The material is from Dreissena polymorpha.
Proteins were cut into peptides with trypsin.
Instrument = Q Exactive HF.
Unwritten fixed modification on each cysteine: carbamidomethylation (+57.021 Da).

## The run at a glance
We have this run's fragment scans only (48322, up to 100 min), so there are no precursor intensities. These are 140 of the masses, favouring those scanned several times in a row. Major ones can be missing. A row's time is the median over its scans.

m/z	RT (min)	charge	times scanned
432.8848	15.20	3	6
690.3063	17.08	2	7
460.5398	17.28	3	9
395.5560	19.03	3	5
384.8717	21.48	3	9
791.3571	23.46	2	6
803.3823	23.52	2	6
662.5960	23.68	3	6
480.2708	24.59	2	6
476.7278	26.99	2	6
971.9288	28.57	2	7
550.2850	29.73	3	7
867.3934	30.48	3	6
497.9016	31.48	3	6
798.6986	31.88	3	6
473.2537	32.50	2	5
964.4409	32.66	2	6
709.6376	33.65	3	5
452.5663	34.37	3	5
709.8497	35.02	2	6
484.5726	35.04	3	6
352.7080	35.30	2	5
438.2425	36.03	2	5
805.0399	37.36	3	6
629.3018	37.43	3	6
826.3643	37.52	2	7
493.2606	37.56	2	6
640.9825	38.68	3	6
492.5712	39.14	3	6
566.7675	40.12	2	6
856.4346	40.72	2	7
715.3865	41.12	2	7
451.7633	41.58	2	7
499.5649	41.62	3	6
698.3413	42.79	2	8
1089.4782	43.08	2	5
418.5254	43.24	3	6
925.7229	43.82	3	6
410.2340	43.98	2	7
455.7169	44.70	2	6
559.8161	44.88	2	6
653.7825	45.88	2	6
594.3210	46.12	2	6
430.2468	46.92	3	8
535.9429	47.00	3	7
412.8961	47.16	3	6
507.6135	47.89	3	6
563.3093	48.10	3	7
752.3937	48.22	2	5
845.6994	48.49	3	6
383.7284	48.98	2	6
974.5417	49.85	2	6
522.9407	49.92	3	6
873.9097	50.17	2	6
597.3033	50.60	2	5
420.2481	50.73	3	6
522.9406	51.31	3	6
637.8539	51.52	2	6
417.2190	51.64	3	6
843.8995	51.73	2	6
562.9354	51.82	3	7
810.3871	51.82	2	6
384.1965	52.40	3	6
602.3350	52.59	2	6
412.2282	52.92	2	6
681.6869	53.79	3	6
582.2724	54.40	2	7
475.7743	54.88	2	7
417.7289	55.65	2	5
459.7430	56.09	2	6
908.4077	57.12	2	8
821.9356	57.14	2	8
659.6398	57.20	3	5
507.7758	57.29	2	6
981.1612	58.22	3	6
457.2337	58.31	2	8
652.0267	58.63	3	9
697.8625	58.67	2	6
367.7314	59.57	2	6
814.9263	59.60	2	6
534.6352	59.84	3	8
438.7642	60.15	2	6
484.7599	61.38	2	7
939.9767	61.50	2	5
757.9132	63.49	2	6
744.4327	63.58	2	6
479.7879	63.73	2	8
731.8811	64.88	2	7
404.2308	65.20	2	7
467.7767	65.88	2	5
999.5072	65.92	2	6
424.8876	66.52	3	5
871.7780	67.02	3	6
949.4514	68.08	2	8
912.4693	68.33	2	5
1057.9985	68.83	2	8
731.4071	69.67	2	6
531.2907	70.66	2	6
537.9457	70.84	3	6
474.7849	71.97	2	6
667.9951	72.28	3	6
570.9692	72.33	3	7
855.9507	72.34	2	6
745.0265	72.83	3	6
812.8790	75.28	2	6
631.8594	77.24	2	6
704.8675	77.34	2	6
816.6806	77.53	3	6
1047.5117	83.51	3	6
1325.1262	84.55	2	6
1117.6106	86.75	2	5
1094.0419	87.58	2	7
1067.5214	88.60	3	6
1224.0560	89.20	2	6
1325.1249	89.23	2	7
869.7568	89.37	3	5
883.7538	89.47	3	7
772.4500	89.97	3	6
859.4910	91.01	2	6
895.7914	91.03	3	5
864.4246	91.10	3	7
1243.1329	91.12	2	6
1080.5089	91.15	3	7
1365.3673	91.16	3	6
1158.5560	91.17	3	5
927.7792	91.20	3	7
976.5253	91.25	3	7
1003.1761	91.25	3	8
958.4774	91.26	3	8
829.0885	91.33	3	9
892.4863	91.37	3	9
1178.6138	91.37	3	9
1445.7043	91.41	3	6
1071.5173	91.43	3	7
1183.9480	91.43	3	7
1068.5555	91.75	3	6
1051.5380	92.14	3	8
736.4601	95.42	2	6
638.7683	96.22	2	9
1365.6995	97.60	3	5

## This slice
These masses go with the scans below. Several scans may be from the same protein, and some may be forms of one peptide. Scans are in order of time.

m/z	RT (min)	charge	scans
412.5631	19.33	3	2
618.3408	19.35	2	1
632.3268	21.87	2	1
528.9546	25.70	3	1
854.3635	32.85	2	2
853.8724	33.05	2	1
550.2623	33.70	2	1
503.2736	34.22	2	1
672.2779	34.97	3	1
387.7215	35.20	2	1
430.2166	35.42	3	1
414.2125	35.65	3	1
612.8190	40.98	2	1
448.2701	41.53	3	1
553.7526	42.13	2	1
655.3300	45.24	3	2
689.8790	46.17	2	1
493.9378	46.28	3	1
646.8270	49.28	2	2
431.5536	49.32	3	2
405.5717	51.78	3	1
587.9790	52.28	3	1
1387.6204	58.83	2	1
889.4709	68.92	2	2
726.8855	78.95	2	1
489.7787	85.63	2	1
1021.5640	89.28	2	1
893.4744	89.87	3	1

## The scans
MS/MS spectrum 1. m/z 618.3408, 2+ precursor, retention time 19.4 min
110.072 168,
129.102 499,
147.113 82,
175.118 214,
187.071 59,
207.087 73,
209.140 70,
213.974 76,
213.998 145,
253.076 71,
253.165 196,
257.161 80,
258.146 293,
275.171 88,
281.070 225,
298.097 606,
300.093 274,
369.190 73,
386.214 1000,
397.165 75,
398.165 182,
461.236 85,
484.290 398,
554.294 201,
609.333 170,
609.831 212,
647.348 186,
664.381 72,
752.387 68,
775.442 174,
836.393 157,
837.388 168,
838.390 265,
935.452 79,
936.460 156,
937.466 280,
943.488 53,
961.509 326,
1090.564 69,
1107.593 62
Best hit: LRVDYKGEQK
Chance of being right: 99%
Source protein: Heat shock protein 70 (DPMN_076441, A0A9D3YM93)
Peak identities: y1-18 = 129.102; b4 = 484.290; b8 = 961.509; y2-17 = 258.146; precursor-17^2+ = 609.831; b2-17 = 253.165; b5 = 647.348; b6 = 775.442; precursor-18^2+ = 609.333; y2 = 275.171; y4 = 461.236; y1 = 147.113; y2-18 = 257.161; y6 = 752.387; b8-18 = 943.488
Further peaks fit a co-eluting peptide: CHVTYADPNR, 2+, precursor 616.78. Ions: y1 = 175.118; b2 = 298.097; y3 = 386.214; b3 = 397.165; y7 = 836.393; y8 = 935.452

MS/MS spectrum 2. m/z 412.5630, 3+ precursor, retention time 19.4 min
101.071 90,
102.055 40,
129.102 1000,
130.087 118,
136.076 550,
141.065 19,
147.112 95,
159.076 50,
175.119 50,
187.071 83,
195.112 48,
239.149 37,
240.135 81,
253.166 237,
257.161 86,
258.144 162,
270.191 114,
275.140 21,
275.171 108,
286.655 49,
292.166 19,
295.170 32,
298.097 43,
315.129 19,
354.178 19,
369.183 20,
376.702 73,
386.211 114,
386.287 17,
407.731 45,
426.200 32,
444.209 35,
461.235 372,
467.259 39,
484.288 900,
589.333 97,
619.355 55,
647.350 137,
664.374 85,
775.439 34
Same neutral mass as scan 1, in a different charge state and at about the same time. The peaks in common include scan 1's b4, b5, b6, y1, y2 and y4.
Best hit: LRVDYKGEQK
Chance of being right: 99%
Source protein: Heat shock protein 70 (DPMN_076441, A0A9D3YM93)
Peak identities: y1-18 = 129.102; b4 = 484.288; Y immonium = 136.076; y4 = 461.235; b2-17 = 253.166; y2-17 = 258.144; b5 = 647.350; y1-17 = 130.087; b2 = 270.191; y2 = 275.171; y5 = 589.333; y1 = 147.112; Q immonium = 101.071; y2-18 = 257.161; internal-GE = 187.071; y6^2+ = 376.702; a5 = 619.355; internal-GE-28 = 159.076; y5-17^2+ = 286.655; b7-18^2+ = 407.731; E immonium = 102.055; b4-17 = 467.259; y4-17 = 444.209; b6 = 775.439; y5^2+ = 295.170; internal-YK = 292.166; internal-GEQ = 315.129

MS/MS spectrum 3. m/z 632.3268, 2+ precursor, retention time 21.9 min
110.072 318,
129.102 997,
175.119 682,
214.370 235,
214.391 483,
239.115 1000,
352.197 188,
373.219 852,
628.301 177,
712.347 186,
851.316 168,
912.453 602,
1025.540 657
Best hit: THLSLSHDPTR
Chance of being right: 99%
Source protein: C-1-tetrahydrofolate synthase, cytoplasmic (DPMN_089028, A0A9D4KVM2)
Peak identities: b2 = 239.115; y3 = 373.219; y1 = 175.119; y9 = 1025.540; y8 = 912.453; H immonium = 110.072; b3 = 352.197; y6 = 712.347

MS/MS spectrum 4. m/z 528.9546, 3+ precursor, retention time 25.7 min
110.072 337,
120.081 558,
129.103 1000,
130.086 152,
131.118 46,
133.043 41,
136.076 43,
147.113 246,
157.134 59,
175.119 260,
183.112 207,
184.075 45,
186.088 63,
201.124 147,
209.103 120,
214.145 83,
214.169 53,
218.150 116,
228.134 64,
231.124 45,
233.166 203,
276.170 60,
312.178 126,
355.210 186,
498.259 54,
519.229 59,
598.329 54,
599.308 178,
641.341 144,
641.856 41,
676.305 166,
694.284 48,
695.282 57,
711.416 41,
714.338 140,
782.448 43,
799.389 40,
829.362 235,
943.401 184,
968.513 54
Best hit: no reliable match

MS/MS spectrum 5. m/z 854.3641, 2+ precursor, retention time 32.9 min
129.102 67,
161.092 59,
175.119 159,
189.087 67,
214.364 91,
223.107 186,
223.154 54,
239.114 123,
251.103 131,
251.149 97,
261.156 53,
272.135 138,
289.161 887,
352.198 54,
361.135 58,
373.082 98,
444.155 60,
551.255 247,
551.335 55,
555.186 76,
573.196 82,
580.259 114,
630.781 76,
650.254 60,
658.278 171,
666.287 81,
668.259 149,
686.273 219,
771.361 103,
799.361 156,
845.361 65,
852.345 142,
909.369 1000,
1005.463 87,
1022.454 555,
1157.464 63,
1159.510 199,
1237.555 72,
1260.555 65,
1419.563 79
Best hit: STSGDTHLGGEDFDNR
Chance of being right: 99%
Source protein: Heat shock protein 70 (DPMN_076441, A0A9D3YM93)
Peak identities: y8 = 909.369; y2 = 289.161; y9 = 1022.454; y4 = 551.255; b7 = 686.273; y10 = 1159.510; a7 = 658.278; y1 = 175.119; b8 = 799.361; b7-18 = 668.259; y7 = 852.345; y2-17 = 272.135; internal-TH = 239.114; y10^2+ = 580.259; a8 = 771.361; internal-HL = 251.149; y5 = 666.287; b14 = 1419.563; y11^2+ = 630.781; b2 = 189.087; precursor-18^2+ = 845.361; y11 = 1260.555; b12 = 1157.464; a2 = 161.092; internal-TSGD = 361.135; internal-THL = 352.198; internal-HL-28 = 223.154

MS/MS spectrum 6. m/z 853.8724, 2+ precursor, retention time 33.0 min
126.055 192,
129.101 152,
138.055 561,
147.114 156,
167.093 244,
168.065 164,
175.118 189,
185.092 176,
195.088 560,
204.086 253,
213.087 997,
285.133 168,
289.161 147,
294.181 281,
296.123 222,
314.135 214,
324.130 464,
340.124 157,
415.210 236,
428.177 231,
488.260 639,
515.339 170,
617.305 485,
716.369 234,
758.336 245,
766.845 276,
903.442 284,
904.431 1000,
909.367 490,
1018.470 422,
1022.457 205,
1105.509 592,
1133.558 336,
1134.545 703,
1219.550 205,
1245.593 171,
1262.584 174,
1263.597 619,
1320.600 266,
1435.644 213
Best hit: no peptide assigned

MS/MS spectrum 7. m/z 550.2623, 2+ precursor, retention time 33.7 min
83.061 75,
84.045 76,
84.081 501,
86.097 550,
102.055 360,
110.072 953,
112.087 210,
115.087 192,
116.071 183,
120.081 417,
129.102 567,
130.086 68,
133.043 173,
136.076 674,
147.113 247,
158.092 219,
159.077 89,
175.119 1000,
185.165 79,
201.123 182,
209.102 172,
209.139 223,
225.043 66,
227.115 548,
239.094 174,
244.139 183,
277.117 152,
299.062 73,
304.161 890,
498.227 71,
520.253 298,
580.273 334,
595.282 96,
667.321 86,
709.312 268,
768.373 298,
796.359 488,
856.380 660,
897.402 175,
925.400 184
Best hit: SRFEFEER
Chance of being right: 99%
Source protein: C1q domain-containing protein (DPMN_022546, A0A9D4SBT0)
Peak identities: y1 = 175.119; y2 = 304.161; y6 = 856.380; b2-17 = 227.115; b6 = 796.359; F immonium = 120.081; E immonium = 102.055; y4 = 580.273; b4 = 520.253; y5 = 709.312; y1-17 = 158.092; R-17 immonium = 112.087; b7 = 925.400; b2 = 244.139; a7 = 897.402; internal-FE = 277.117; b5 = 667.321; E-18 immonium = 84.045; y7-17^2+ = 498.227

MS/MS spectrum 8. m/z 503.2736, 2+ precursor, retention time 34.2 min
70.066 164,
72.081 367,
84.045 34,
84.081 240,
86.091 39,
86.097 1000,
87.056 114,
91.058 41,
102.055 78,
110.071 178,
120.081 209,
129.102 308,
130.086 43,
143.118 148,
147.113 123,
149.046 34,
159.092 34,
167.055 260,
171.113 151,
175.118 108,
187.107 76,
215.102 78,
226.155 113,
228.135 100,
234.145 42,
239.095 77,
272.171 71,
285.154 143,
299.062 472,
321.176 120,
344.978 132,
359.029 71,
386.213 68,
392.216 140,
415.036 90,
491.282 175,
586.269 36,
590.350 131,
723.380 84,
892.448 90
Best hit: LGNMVVASSK
Chance of being right: 99%
Source protein: C-1-tetrahydrofolate synthase, cytoplasmic (DPMN_089028, A0A9D4KVM2)
Peak identities: L/I immonium = 86.097; V immonium = 72.081; y1-18 = 129.102; K-17 immonium = 84.081; y5 = 491.282; b2 = 171.113; a2 = 143.118; b3 = 285.154; y4 = 392.216; y6 = 590.350; y1 = 147.113; y3 = 321.176; N immonium = 87.056; y9 = 892.448; y1-17 = 130.086; y2 = 234.145

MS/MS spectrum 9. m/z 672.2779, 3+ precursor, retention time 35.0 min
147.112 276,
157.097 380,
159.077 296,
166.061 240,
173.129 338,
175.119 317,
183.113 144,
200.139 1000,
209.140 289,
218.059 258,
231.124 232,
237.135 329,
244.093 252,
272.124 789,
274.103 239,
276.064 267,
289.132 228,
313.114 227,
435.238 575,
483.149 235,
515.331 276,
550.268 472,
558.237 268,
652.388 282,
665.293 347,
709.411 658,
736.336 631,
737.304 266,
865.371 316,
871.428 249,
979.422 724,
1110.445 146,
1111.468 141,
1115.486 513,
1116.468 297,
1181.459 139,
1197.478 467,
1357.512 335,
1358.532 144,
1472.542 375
Best hit: VGDASLDCSMNEADDCKK
Chance of being right: 99%
Source protein: Uncharacterized protein (DPMN_091589, A0A9D4R041)
Peak identities: b3 = 272.124; y8 = 979.422; y6 = 736.336; y3 = 435.238; y4 = 550.268; y10 = 1197.478; b2 = 157.097; y12 = 1472.542; y5 = 665.293; y11 = 1357.512; y7 = 865.371; internal-AS = 159.077; y1 = 147.112; internal-DC = 276.064; internal-NE = 244.093; internal-DAS = 274.103; internal-CK = 289.132; y9 = 1110.445

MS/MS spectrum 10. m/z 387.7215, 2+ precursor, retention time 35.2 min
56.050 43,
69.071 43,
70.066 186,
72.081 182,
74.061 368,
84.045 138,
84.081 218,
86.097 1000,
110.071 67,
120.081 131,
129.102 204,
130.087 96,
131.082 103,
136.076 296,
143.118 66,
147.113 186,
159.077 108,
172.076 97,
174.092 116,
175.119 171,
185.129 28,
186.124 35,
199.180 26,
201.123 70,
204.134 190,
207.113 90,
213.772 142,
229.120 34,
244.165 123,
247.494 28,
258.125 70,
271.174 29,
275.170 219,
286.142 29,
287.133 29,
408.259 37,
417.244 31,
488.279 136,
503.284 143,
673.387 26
Best hit: TGIDIAGK
Chance of being right: 99%
Source protein: C-1-tetrahydrofolate synthase, cytoplasmic (DPMN_089028, A0A9D4KVM2)
Peak identities: L/I immonium = 86.097; a1 = 74.061; y3 = 275.170; K-17 immonium = 84.081; y1-18 = 129.102; y2 = 204.134; y1 = 147.113; y5 = 503.284; a3 = 244.165; b2 = 159.077; a2 = 131.082; y1-17 = 130.087; internal-ID-28 = 201.123; y2-18 = 186.124; internal-ID = 229.120; internal-IA = 185.129; y7 = 673.387

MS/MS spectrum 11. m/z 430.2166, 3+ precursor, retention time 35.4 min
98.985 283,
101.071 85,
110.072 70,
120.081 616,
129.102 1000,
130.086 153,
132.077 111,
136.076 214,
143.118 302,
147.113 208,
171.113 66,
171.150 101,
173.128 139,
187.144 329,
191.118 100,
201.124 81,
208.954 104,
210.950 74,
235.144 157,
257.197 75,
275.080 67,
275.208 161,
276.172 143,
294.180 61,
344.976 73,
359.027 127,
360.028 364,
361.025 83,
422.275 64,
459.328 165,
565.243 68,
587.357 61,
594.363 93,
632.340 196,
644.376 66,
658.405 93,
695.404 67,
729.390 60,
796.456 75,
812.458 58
Best hit: NCAFTTTAFKK
Chance of being right: 99%
Source protein: Uncharacterized protein (DPMN_091589, A0A9D4R041)
Peak identities: y1-18 = 129.102; F immonium = 120.081; y1 = 147.113; y2 = 275.208; y1-17 = 130.086; y5 = 594.363; y7 = 796.456; y2-18 = 257.197; y6 = 695.404; b2 = 275.080; y3 = 422.275

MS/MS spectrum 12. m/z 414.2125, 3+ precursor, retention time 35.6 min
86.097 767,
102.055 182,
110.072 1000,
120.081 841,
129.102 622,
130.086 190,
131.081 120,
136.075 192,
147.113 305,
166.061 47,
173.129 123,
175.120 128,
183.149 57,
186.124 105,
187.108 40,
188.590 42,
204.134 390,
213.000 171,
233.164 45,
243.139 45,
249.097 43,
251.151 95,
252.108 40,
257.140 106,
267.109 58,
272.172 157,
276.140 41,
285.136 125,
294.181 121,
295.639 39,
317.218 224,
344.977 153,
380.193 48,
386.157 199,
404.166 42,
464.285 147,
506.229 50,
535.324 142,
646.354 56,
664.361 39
Best hit: M[Oxidation]KETAEAFLGK
Chance of being right: 99%
Source protein: Heat shock protein 70 (DPMN_076441, A0A9D3YM93)
Peak identities: F immonium = 120.081; L/I immonium = 86.097; y1-18 = 129.102; y2 = 204.134; y1 = 147.113; y3 = 317.218; y1-17 = 130.086; E immonium = 102.055; y4 = 464.285; y5 = 535.324; y2-18 = 186.124; y6-18 = 646.354; b4 = 506.229; b2 = 276.140; y2-17 = 187.108; y6 = 664.361

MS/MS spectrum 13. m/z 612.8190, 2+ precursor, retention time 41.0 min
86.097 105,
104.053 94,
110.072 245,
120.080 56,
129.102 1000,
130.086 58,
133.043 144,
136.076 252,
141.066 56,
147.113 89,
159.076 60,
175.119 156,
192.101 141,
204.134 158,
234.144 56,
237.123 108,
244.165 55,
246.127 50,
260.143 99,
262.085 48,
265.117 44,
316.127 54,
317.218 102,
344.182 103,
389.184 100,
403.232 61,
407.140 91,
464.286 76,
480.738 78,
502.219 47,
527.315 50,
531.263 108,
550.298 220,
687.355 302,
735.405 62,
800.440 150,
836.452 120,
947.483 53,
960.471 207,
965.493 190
Relative to scan 12, this peptide measures about 15.99 Da lighter. The peaks in common include scan 12's y1, y2, y3 and y4. Moved by the same mass: scan 12's b2 to 260.143.
Best hit: MKETAEAFLGK
Chance of being right: 99%
Source protein: Heat shock protein 70 (DPMN_076441, A0A9D3YM93)
Peak identities: y1-18 = 129.102; y9 = 965.493; y2 = 204.134; y8 = 836.452; L/I immonium = 86.097; y3 = 317.218; b3 = 389.184; b2 = 260.143; M immonium = 104.053; y1 = 147.113; y4 = 464.286; y7 = 735.405; y1-17 = 130.086; F immonium = 120.080; y9-18 = 947.483
Further peaks fit a co-eluting peptide: YTCLHFVER, 2+, precursor 612.80. Ions: y1 = 175.119; b2 = 265.117; y3 = 403.232; y4 = 550.298; y5 = 687.355; y6 = 800.440; y7 = 960.471

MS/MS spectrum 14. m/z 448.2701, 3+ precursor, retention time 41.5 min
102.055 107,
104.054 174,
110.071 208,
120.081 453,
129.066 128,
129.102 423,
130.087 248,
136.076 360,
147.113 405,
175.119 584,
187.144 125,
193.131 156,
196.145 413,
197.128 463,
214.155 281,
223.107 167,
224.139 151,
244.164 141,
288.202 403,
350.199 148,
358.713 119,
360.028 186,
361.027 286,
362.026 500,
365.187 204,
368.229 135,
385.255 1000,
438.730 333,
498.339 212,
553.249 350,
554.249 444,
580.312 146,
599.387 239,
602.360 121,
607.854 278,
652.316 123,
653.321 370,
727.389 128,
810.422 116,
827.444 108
Best hit: KGRPTGFTLPIR
Chance of being right: 99%
Source protein: C-1-tetrahydrofolate synthase, cytoplasmic (DPMN_089028, A0A9D4KVM2)
Peak identities: y3 = 385.255; y1 = 175.119; F immonium = 120.081; y2 = 288.202; y11^2+ = 607.854; y5 = 599.387; y4 = 498.339; y3^2+ = 193.131; y3-17 = 368.229; b7-17 = 727.389; b8-18 = 827.444

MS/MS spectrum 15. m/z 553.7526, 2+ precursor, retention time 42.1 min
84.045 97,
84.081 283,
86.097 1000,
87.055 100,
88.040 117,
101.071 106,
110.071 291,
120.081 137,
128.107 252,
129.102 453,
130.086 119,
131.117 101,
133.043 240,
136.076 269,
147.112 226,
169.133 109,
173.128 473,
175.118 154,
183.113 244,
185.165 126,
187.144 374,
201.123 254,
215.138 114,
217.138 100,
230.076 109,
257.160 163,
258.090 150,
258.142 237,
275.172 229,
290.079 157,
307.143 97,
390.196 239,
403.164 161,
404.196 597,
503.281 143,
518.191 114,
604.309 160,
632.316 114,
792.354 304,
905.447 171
Best hit: NDCISLPCK
Chance of being right: 99%
Source protein: Uncharacterized protein (DPMN_091589, A0A9D4R041)
Peak identities: L/I immonium = 86.097; y3 = 404.196; y1-18 = 129.102; K-17 immonium = 84.081; C(cam) immonium = 133.043; y1 = 147.112; y5 = 604.309; y1-17 = 130.086; D immonium = 88.040; b2 = 230.076; a1 = 87.055; y2 = 307.143

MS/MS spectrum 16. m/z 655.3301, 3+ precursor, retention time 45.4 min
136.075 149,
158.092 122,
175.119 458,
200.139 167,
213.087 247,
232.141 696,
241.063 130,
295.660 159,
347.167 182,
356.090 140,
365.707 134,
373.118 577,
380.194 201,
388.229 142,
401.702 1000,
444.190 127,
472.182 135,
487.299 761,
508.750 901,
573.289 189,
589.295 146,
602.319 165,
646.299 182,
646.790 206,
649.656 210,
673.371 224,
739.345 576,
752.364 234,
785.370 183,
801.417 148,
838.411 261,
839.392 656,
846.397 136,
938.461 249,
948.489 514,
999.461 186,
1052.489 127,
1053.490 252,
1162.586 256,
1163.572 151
Best hit: RYNRPDVDFQADVGGVR
Chance of being right: 75%
Peak identities: b6^2+ = 401.702; b8^2+ = 508.750; y5 = 487.299; b12^2+ = 739.345; y9 = 948.489; y1 = 175.119; y11 = 1162.586; internal-PD = 213.087; precursor-17^3+ = 649.656; b4-17 = 573.289; b8-17 = 999.461; b6-17 = 785.370; b4^2+ = 295.660; Y immonium = 136.075; y8 = 801.417; y4 = 388.229; y1-17 = 158.092

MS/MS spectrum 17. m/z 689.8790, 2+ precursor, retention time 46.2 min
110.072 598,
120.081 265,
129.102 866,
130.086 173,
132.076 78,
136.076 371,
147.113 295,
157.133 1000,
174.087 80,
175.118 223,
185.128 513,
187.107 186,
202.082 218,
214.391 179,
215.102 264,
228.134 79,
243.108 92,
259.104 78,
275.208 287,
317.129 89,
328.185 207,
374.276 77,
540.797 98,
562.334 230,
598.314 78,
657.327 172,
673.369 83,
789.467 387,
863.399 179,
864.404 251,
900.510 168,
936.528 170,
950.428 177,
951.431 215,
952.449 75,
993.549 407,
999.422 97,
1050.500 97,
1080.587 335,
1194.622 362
Best hit: ALNSGFVQGMVKK
Chance of being right: 99%
Source protein: Thiaminase-2/PQQC domain-containing protein (DPMN_125119, A0A9D4GTD5)
Peak identities: a2 = 157.133; y1-18 = 129.102; b2 = 185.128; y9 = 993.549; y7 = 789.467; y11 = 1194.622; y10 = 1080.587; y1 = 147.113; y2 = 275.208; F immonium = 120.081; y5 = 562.334; internal-NS = 202.082; y1-17 = 130.086; y8 = 936.528; y10^2+ = 540.797; internal-QGM = 317.129; y6-17 = 673.369; internal-NS-28 = 174.087; internal-LN = 228.134; internal-NSG = 259.104; y3 = 374.276

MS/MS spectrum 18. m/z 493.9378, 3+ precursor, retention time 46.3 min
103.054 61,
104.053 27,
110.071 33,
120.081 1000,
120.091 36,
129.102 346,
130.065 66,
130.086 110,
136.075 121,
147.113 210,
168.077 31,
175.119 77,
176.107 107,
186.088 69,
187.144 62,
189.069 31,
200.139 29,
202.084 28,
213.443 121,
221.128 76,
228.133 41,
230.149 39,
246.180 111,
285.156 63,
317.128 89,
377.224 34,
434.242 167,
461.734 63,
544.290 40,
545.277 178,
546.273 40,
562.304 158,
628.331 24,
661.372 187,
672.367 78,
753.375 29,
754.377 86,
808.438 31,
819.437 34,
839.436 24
Best hit: TKALNSGFVQGMVK
Chance of being right: 99%
Source protein: Thiaminase-2/PQQC domain-containing protein (DPMN_125119, A0A9D4GTD5)
Peak identities: F immonium = 120.081; y1-18 = 129.102; y1 = 147.113; y6 = 661.372; y5-17 = 545.277; y4 = 434.242; y5 = 562.304; y2 = 246.180; y1-17 = 130.086; internal-QGM = 317.128; b7 = 672.367; internal-QG = 186.088; internal-VQG = 285.156; internal-LN = 228.133; b2 = 230.149; y3 = 377.224; b8 = 819.437; y7 = 808.438; internal-GM = 189.069; internal-KA = 200.139; internal-NS = 202.084; M immonium = 104.053

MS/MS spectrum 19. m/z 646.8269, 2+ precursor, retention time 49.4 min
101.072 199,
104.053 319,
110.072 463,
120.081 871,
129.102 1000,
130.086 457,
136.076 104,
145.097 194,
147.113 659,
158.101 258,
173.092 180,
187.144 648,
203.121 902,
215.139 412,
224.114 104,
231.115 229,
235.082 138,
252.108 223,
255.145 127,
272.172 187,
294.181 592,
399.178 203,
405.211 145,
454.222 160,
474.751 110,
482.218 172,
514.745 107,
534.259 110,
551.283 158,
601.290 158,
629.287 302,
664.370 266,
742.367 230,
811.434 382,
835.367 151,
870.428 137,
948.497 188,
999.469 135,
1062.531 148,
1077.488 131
Best hit: MVNHFIQEFK
Chance of being right: 99%
Source protein: Heat shock protein 70 (DPMN_076441, A0A9D3YM93)
Peak identities: y1-18 = 129.102; a2 = 203.121; F immonium = 120.081; y1 = 147.113; y2 = 294.181; H immonium = 110.072; y1-17 = 130.086; y6 = 811.434; M immonium = 104.053; b5 = 629.287; y5 = 664.370; b6 = 742.367; b2 = 231.115; internal-NH = 252.108; internal-NHF = 399.178; Q immonium = 101.072; y7 = 948.497; b4 = 482.218; a4 = 454.222; y4 = 551.283; a5 = 601.290; y8 = 1062.531; y3-18 = 405.211; b7 = 870.428; b8 = 999.469; y7^2+ = 474.751; y4-17 = 534.259; internal-NH-28 = 224.114

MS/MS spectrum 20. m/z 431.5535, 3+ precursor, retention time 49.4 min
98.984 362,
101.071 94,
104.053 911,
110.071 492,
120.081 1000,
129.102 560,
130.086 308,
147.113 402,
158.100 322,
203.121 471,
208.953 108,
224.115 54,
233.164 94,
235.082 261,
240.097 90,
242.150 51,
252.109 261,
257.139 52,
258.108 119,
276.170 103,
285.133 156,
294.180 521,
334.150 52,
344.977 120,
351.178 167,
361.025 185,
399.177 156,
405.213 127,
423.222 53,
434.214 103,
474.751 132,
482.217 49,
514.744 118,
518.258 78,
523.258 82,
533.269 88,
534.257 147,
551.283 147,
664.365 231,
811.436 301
Same neutral mass as scan 19, in a different charge state and at about the same time. The peaks in common include scan 19's b4, y1, y2, y4, y5, y6 and y7^2+.
Best hit: MVNHFIQEFK
Chance of being right: 99%
Source protein: Heat shock protein 70 (DPMN_076441, A0A9D3YM93)
Peak identities: F immonium = 120.081; M immonium = 104.053; y1-18 = 129.102; y2 = 294.180; H immonium = 110.071; a2 = 203.121; y1 = 147.113; y1-17 = 130.086; y6 = 811.436; internal-NH = 252.109; y5 = 664.365; internal-VNH = 351.178; internal-HF = 285.133; internal-NHF = 399.177; y4-17 = 534.257; y4 = 551.283; y7^2+ = 474.751; y3-18 = 405.213; internal-QE = 258.108; y2-18 = 276.170; Q immonium = 101.071; internal-QE-18 = 240.097; y4-18 = 533.269; y8-17^2+ = 523.258; internal-FIQE = 518.258; internal-NH-28 = 224.115; y3 = 423.222; internal-HF-28 = 257.139; internal-IQ = 242.150; b4 = 482.217

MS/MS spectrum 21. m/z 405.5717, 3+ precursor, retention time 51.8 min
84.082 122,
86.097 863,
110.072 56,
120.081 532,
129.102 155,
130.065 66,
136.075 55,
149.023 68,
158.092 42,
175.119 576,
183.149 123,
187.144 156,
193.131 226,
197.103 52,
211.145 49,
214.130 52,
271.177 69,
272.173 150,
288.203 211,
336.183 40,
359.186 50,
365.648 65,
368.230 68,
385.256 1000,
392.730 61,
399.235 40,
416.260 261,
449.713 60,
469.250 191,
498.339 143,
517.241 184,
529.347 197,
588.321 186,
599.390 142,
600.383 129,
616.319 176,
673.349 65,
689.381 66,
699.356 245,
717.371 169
Compared with scan 14, the neutral mass is about 128.10 Da lighter. Shared peaks include that scan's y1, y2, y3, y3^2+, y4 and y5.
Best hit: GRPTGFTLPIR
Chance of being right: 99%
Source protein: C-1-tetrahydrofolate synthase, cytoplasmic (DPMN_089028, A0A9D4KVM2)
Peak identities: y3 = 385.256; L/I immonium = 86.097; y1 = 175.119; F immonium = 120.081; b7-18 = 699.356; y3^2+ = 193.131; y2 = 288.203; b5 = 469.250; a6 = 588.321; b6 = 616.319; b7 = 717.371; y4 = 498.339; y5 = 599.390; internal-LP-28 = 183.149; y2-17 = 271.177; y3-17 = 368.230; b2 = 214.130; b2-17 = 197.103; b7^2+ = 359.186; internal-LP = 211.145; y1-17 = 158.092

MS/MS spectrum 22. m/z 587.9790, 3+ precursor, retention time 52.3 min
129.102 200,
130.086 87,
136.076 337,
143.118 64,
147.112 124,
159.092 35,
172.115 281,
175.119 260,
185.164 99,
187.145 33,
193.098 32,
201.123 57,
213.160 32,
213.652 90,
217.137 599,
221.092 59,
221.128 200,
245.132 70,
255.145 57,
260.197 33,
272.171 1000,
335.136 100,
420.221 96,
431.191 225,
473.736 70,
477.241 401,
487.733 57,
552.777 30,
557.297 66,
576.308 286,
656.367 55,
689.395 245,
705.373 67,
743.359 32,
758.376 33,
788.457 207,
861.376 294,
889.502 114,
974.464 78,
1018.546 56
Best hit: M[Oxidation]DKAGVQDIVLVGGSTR
Chance of being right: 90%
Source protein: Heat shock protein 70 (DPMN_076441, A0A9D3YM93)
Peak identities: y5 = 477.241; b8 = 861.376; y6 = 576.308; y1 = 175.119; y7 = 689.395; b8^2+ = 431.191; y8 = 788.457; y4 = 420.221; b9 = 974.464; b9^2+ = 487.733

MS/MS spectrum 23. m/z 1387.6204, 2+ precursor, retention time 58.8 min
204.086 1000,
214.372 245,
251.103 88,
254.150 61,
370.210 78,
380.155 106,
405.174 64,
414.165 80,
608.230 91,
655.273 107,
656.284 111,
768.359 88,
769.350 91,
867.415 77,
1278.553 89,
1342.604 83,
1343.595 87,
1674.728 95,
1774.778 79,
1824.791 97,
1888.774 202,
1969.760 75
Best hit: unknown

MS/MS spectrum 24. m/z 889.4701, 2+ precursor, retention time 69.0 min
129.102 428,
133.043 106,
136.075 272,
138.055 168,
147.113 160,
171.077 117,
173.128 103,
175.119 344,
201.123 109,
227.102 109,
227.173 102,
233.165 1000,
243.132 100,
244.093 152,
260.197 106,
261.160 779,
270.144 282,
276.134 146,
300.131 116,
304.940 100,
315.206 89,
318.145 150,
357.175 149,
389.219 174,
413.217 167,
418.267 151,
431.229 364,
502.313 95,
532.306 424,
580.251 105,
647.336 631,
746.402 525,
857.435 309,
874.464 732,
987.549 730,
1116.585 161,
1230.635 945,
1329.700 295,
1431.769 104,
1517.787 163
Best hit: LFSTVNEIQVDNSALK
Chance of being right: 75%
Peak identities: a2 = 233.165; y11 = 1230.635; b2 = 261.160; y8 = 874.464; y9 = 987.549; y6 = 647.336; y7 = 746.402; y1-18 = 129.102; y5 = 532.306; b4-18 = 431.229; y8-17 = 857.435; y12 = 1329.700; y14 = 1517.787; y10 = 1116.585; y1 = 147.113; internal-NE = 244.093; y4 = 418.267; internal-NEI = 357.175; internal-TV = 201.123; y2 = 260.197; internal-TV-28 = 173.128

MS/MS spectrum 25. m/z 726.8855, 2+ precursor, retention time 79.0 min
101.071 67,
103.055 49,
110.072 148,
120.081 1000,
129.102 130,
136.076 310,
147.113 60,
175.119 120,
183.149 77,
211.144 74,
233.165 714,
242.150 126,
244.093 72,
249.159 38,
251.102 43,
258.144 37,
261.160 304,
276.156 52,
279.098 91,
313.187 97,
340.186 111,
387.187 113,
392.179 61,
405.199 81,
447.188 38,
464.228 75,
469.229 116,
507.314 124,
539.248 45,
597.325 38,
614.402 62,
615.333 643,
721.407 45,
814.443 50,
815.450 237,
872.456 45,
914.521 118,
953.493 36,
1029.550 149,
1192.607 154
Best hit: FLYDVSLPIEEK
Chance of being right: 99%
Source protein: C-1-tetrahydrofolate synthase, cytoplasmic (DPMN_089028, A0A9D4KVM2)
Peak identities: F immonium = 120.081; a2 = 233.165; y5 = 615.333; Y immonium = 136.076; b2 = 261.160; y7 = 815.450; y10 = 1192.607; y9 = 1029.550; y1-18 = 129.102; y8 = 914.521; internal-PIEE = 469.229; y3-18 = 387.187; internal-PIE = 340.186; internal-YD = 279.098; y3 = 405.199; internal-LP-28 = 183.149; internal-LP = 211.144; internal-LYD = 392.179; y1 = 147.113; y2 = 276.156; b4 = 539.248; internal-YD-28 = 251.102; y5-18 = 597.325; y2-18 = 258.144

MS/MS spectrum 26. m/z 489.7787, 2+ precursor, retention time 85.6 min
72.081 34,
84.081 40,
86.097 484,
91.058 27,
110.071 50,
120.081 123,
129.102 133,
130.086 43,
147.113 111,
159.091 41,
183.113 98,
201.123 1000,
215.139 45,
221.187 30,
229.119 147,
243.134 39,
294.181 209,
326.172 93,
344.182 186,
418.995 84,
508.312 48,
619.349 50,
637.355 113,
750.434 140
Best hit: EVLETIFK
Chance of being right: 50%
Lower-ranked matches: EVLETLFK (50%)
The I/L forms fit the peaks equally well.
Source protein: Gamma-tubulin complex component (DPMN_042992, A0A9D4D207)
Peak identities for the leading candidate: a2 = 201.123; L/I immonium = 86.097; y2 = 294.181; internal-LET = 344.182; b2 = 229.119; y6 = 750.434; y1-18 = 129.102; F immonium = 120.081; y5 = 637.355; y1 = 147.113; internal-LET-18 = 326.172; y5-18 = 619.349; y4 = 508.312; internal-TI = 215.139; y1-17 = 130.086; K-17 immonium = 84.081; internal-LE = 243.134; V immonium = 72.081

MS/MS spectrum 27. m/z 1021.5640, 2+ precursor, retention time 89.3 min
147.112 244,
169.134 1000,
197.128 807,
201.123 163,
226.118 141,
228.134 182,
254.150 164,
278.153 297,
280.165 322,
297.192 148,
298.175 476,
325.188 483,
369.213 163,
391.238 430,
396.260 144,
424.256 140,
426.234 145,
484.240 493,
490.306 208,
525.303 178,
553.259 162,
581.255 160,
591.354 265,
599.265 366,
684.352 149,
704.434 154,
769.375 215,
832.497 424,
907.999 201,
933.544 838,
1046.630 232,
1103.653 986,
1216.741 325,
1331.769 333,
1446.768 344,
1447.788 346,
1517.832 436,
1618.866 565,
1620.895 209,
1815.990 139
Best hit: AGVPVTADDLGITGALTVLMK
Chance of being right: 99%
Source protein: C-1-tetrahydrofolate synthase, cytoplasmic (DPMN_089028, A0A9D4KVM2)
Peak identities: internal-VP-28 = 169.134; y11 = 1103.653; y9 = 933.544; internal-VP = 197.128; y16 = 1618.866; internal-PVTAD = 484.240; b4 = 325.188; internal-PVT = 298.175; y15 = 1517.832; y3 = 391.238; y8 = 832.497; internal-PVTADD = 599.265; y13 = 1331.769; y12 = 1216.741; internal-PVT-18 = 280.165; y2 = 278.153; y5 = 591.354; y1 = 147.112; y10 = 1046.630; y4 = 490.306; y18^2+ = 907.999; b3 = 228.134; b6 = 525.303; internal-GVP = 254.150; internal-VT = 201.123; internal-PVTA = 369.213; y6 = 704.434; a4 = 297.192; a5 = 396.260; b5 = 424.256

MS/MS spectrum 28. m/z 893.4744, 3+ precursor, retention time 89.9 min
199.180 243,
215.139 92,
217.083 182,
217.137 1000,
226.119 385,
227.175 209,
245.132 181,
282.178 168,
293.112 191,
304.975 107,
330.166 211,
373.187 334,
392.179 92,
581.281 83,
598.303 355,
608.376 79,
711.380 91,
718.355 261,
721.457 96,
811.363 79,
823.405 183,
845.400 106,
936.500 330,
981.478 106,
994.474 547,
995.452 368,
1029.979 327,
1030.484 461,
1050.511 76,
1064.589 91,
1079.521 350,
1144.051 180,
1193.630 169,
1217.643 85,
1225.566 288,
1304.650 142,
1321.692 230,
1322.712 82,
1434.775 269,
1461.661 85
Best hit: MISELAEEINLLQEEVDLYGKLK via the M+1 peak
Chance of being right: 90%
Source protein: C-1-tetrahydrofolate synthase, cytoplasmic (DPMN_089028, A0A9D4KVM2)
Peak identities: a2 = 217.137; y12 = 1434.775; y11 = 1321.692; internal-ISE = 330.166; b2 = 245.132; y10 = 1193.630; y11-17 = 1304.650; y6 = 721.457; internal-DLY = 392.179; y9 = 1064.589; y5 = 608.376

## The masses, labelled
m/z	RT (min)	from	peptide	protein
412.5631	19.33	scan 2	LRVDYKGEQK	Heat shock protein 70 (A0A9D3YM93)
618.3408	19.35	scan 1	LRVDYKGEQK	Heat shock protein 70 (A0A9D3YM93)
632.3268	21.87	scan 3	THLSLSHDPTR	C-1-tetrahydrofolate synthase, cytoplasmic (A0A9D4KVM2)
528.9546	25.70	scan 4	unknown	-
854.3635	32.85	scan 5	STSGDTHLGGEDFDNR	Heat shock protein 70 (A0A9D3YM93)
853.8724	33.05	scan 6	unknown	-
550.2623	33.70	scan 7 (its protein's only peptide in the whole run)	SRFEFEER	C1q domain-containing protein (A0A9D4SBT0) (rests on one peptide)
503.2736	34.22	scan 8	LGNMVVASSK	C-1-tetrahydrofolate synthase, cytoplasmic (A0A9D4KVM2)
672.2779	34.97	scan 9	VGDASLDCSMNEADDCKK	Uncharacterized protein (A0A9D4R041)
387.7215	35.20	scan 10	TGIDIAGK	C-1-tetrahydrofolate synthase, cytoplasmic (A0A9D4KVM2)
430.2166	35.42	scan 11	NCAFTTTAFKK	Uncharacterized protein (A0A9D4R041)
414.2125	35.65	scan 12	M[Oxidation]KETAEAFLGK	Heat shock protein 70 (A0A9D3YM93)
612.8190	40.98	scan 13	MKETAEAFLGK	Heat shock protein 70 (A0A9D3YM93)
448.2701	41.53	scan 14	KGRPTGFTLPIR	C-1-tetrahydrofolate synthase, cytoplasmic (A0A9D4KVM2)
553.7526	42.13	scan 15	NDCISLPCK	Uncharacterized protein (A0A9D4R041)
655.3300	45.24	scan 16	RYNRPDVDFQADVGGVR (uncertain)	-
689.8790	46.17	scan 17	ALNSGFVQGMVKK	Thiaminase-2/PQQC domain-containing protein (A0A9D4GTD5)
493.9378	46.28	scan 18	TKALNSGFVQGMVK	Thiaminase-2/PQQC domain-containing protein (A0A9D4GTD5)
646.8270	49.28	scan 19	MVNHFIQEFK	Heat shock protein 70 (A0A9D3YM93)
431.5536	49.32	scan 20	MVNHFIQEFK	Heat shock protein 70 (A0A9D3YM93)
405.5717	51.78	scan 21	GRPTGFTLPIR	C-1-tetrahydrofolate synthase, cytoplasmic (A0A9D4KVM2)
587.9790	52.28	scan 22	M[Oxidation]DKAGVQDIVLVGGSTR	Heat shock protein 70 (A0A9D3YM93)
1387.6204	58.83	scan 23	unknown	-
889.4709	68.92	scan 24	LFSTVNEIQVDNSALK (uncertain)	-
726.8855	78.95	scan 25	FLYDVSLPIEEK	C-1-tetrahydrofolate synthase, cytoplasmic (A0A9D4KVM2)
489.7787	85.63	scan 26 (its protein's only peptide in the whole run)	EVLETIFK (I or L uncertain)	Gamma-tubulin complex component (A0A9D4D207) (rests on one peptide)
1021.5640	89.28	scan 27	AGVPVTADDLGITGALTVLMK	C-1-tetrahydrofolate synthase, cytoplasmic (A0A9D4KVM2)
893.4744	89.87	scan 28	MISELAEEINLLQEEVDLYGKLK via the M+1 peak	C-1-tetrahydrofolate synthase, cytoplasmic (A0A9D4KVM2)

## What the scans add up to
- Scans 1, 2, 5, 12, 13, 19, 20 and 22: 5 peptides of Heat shock protein 70 (DPMN_076441, A0A9D3YM93). These scans cover residues 103-112, 127-137, 221-246 and 326-342 of its 445 residues.
- Scans 3, 8, 10, 14, 21, 25, 27 and 28: 8 peptides of C-1-tetrahydrofolate synthase, cytoplasmic (DPMN_089028, A0A9D4KVM2). These scans cover residues 79-86, 251-273, 507-537, 735-746 and 788-810 of its 856 residues.
- Scans 9, 11 and 15: 3 peptides of Uncharacterized protein (DPMN_091589, A0A9D4R041). These scans cover residues 169-177, 198-215 and 284-294 of its 910 residues.
- Scans 17 and 18: 2 peptides of Thiaminase-2/PQQC domain-containing protein (DPMN_125119, A0A9D4GTD5). These scans cover residues 50-64 of its 216 residues.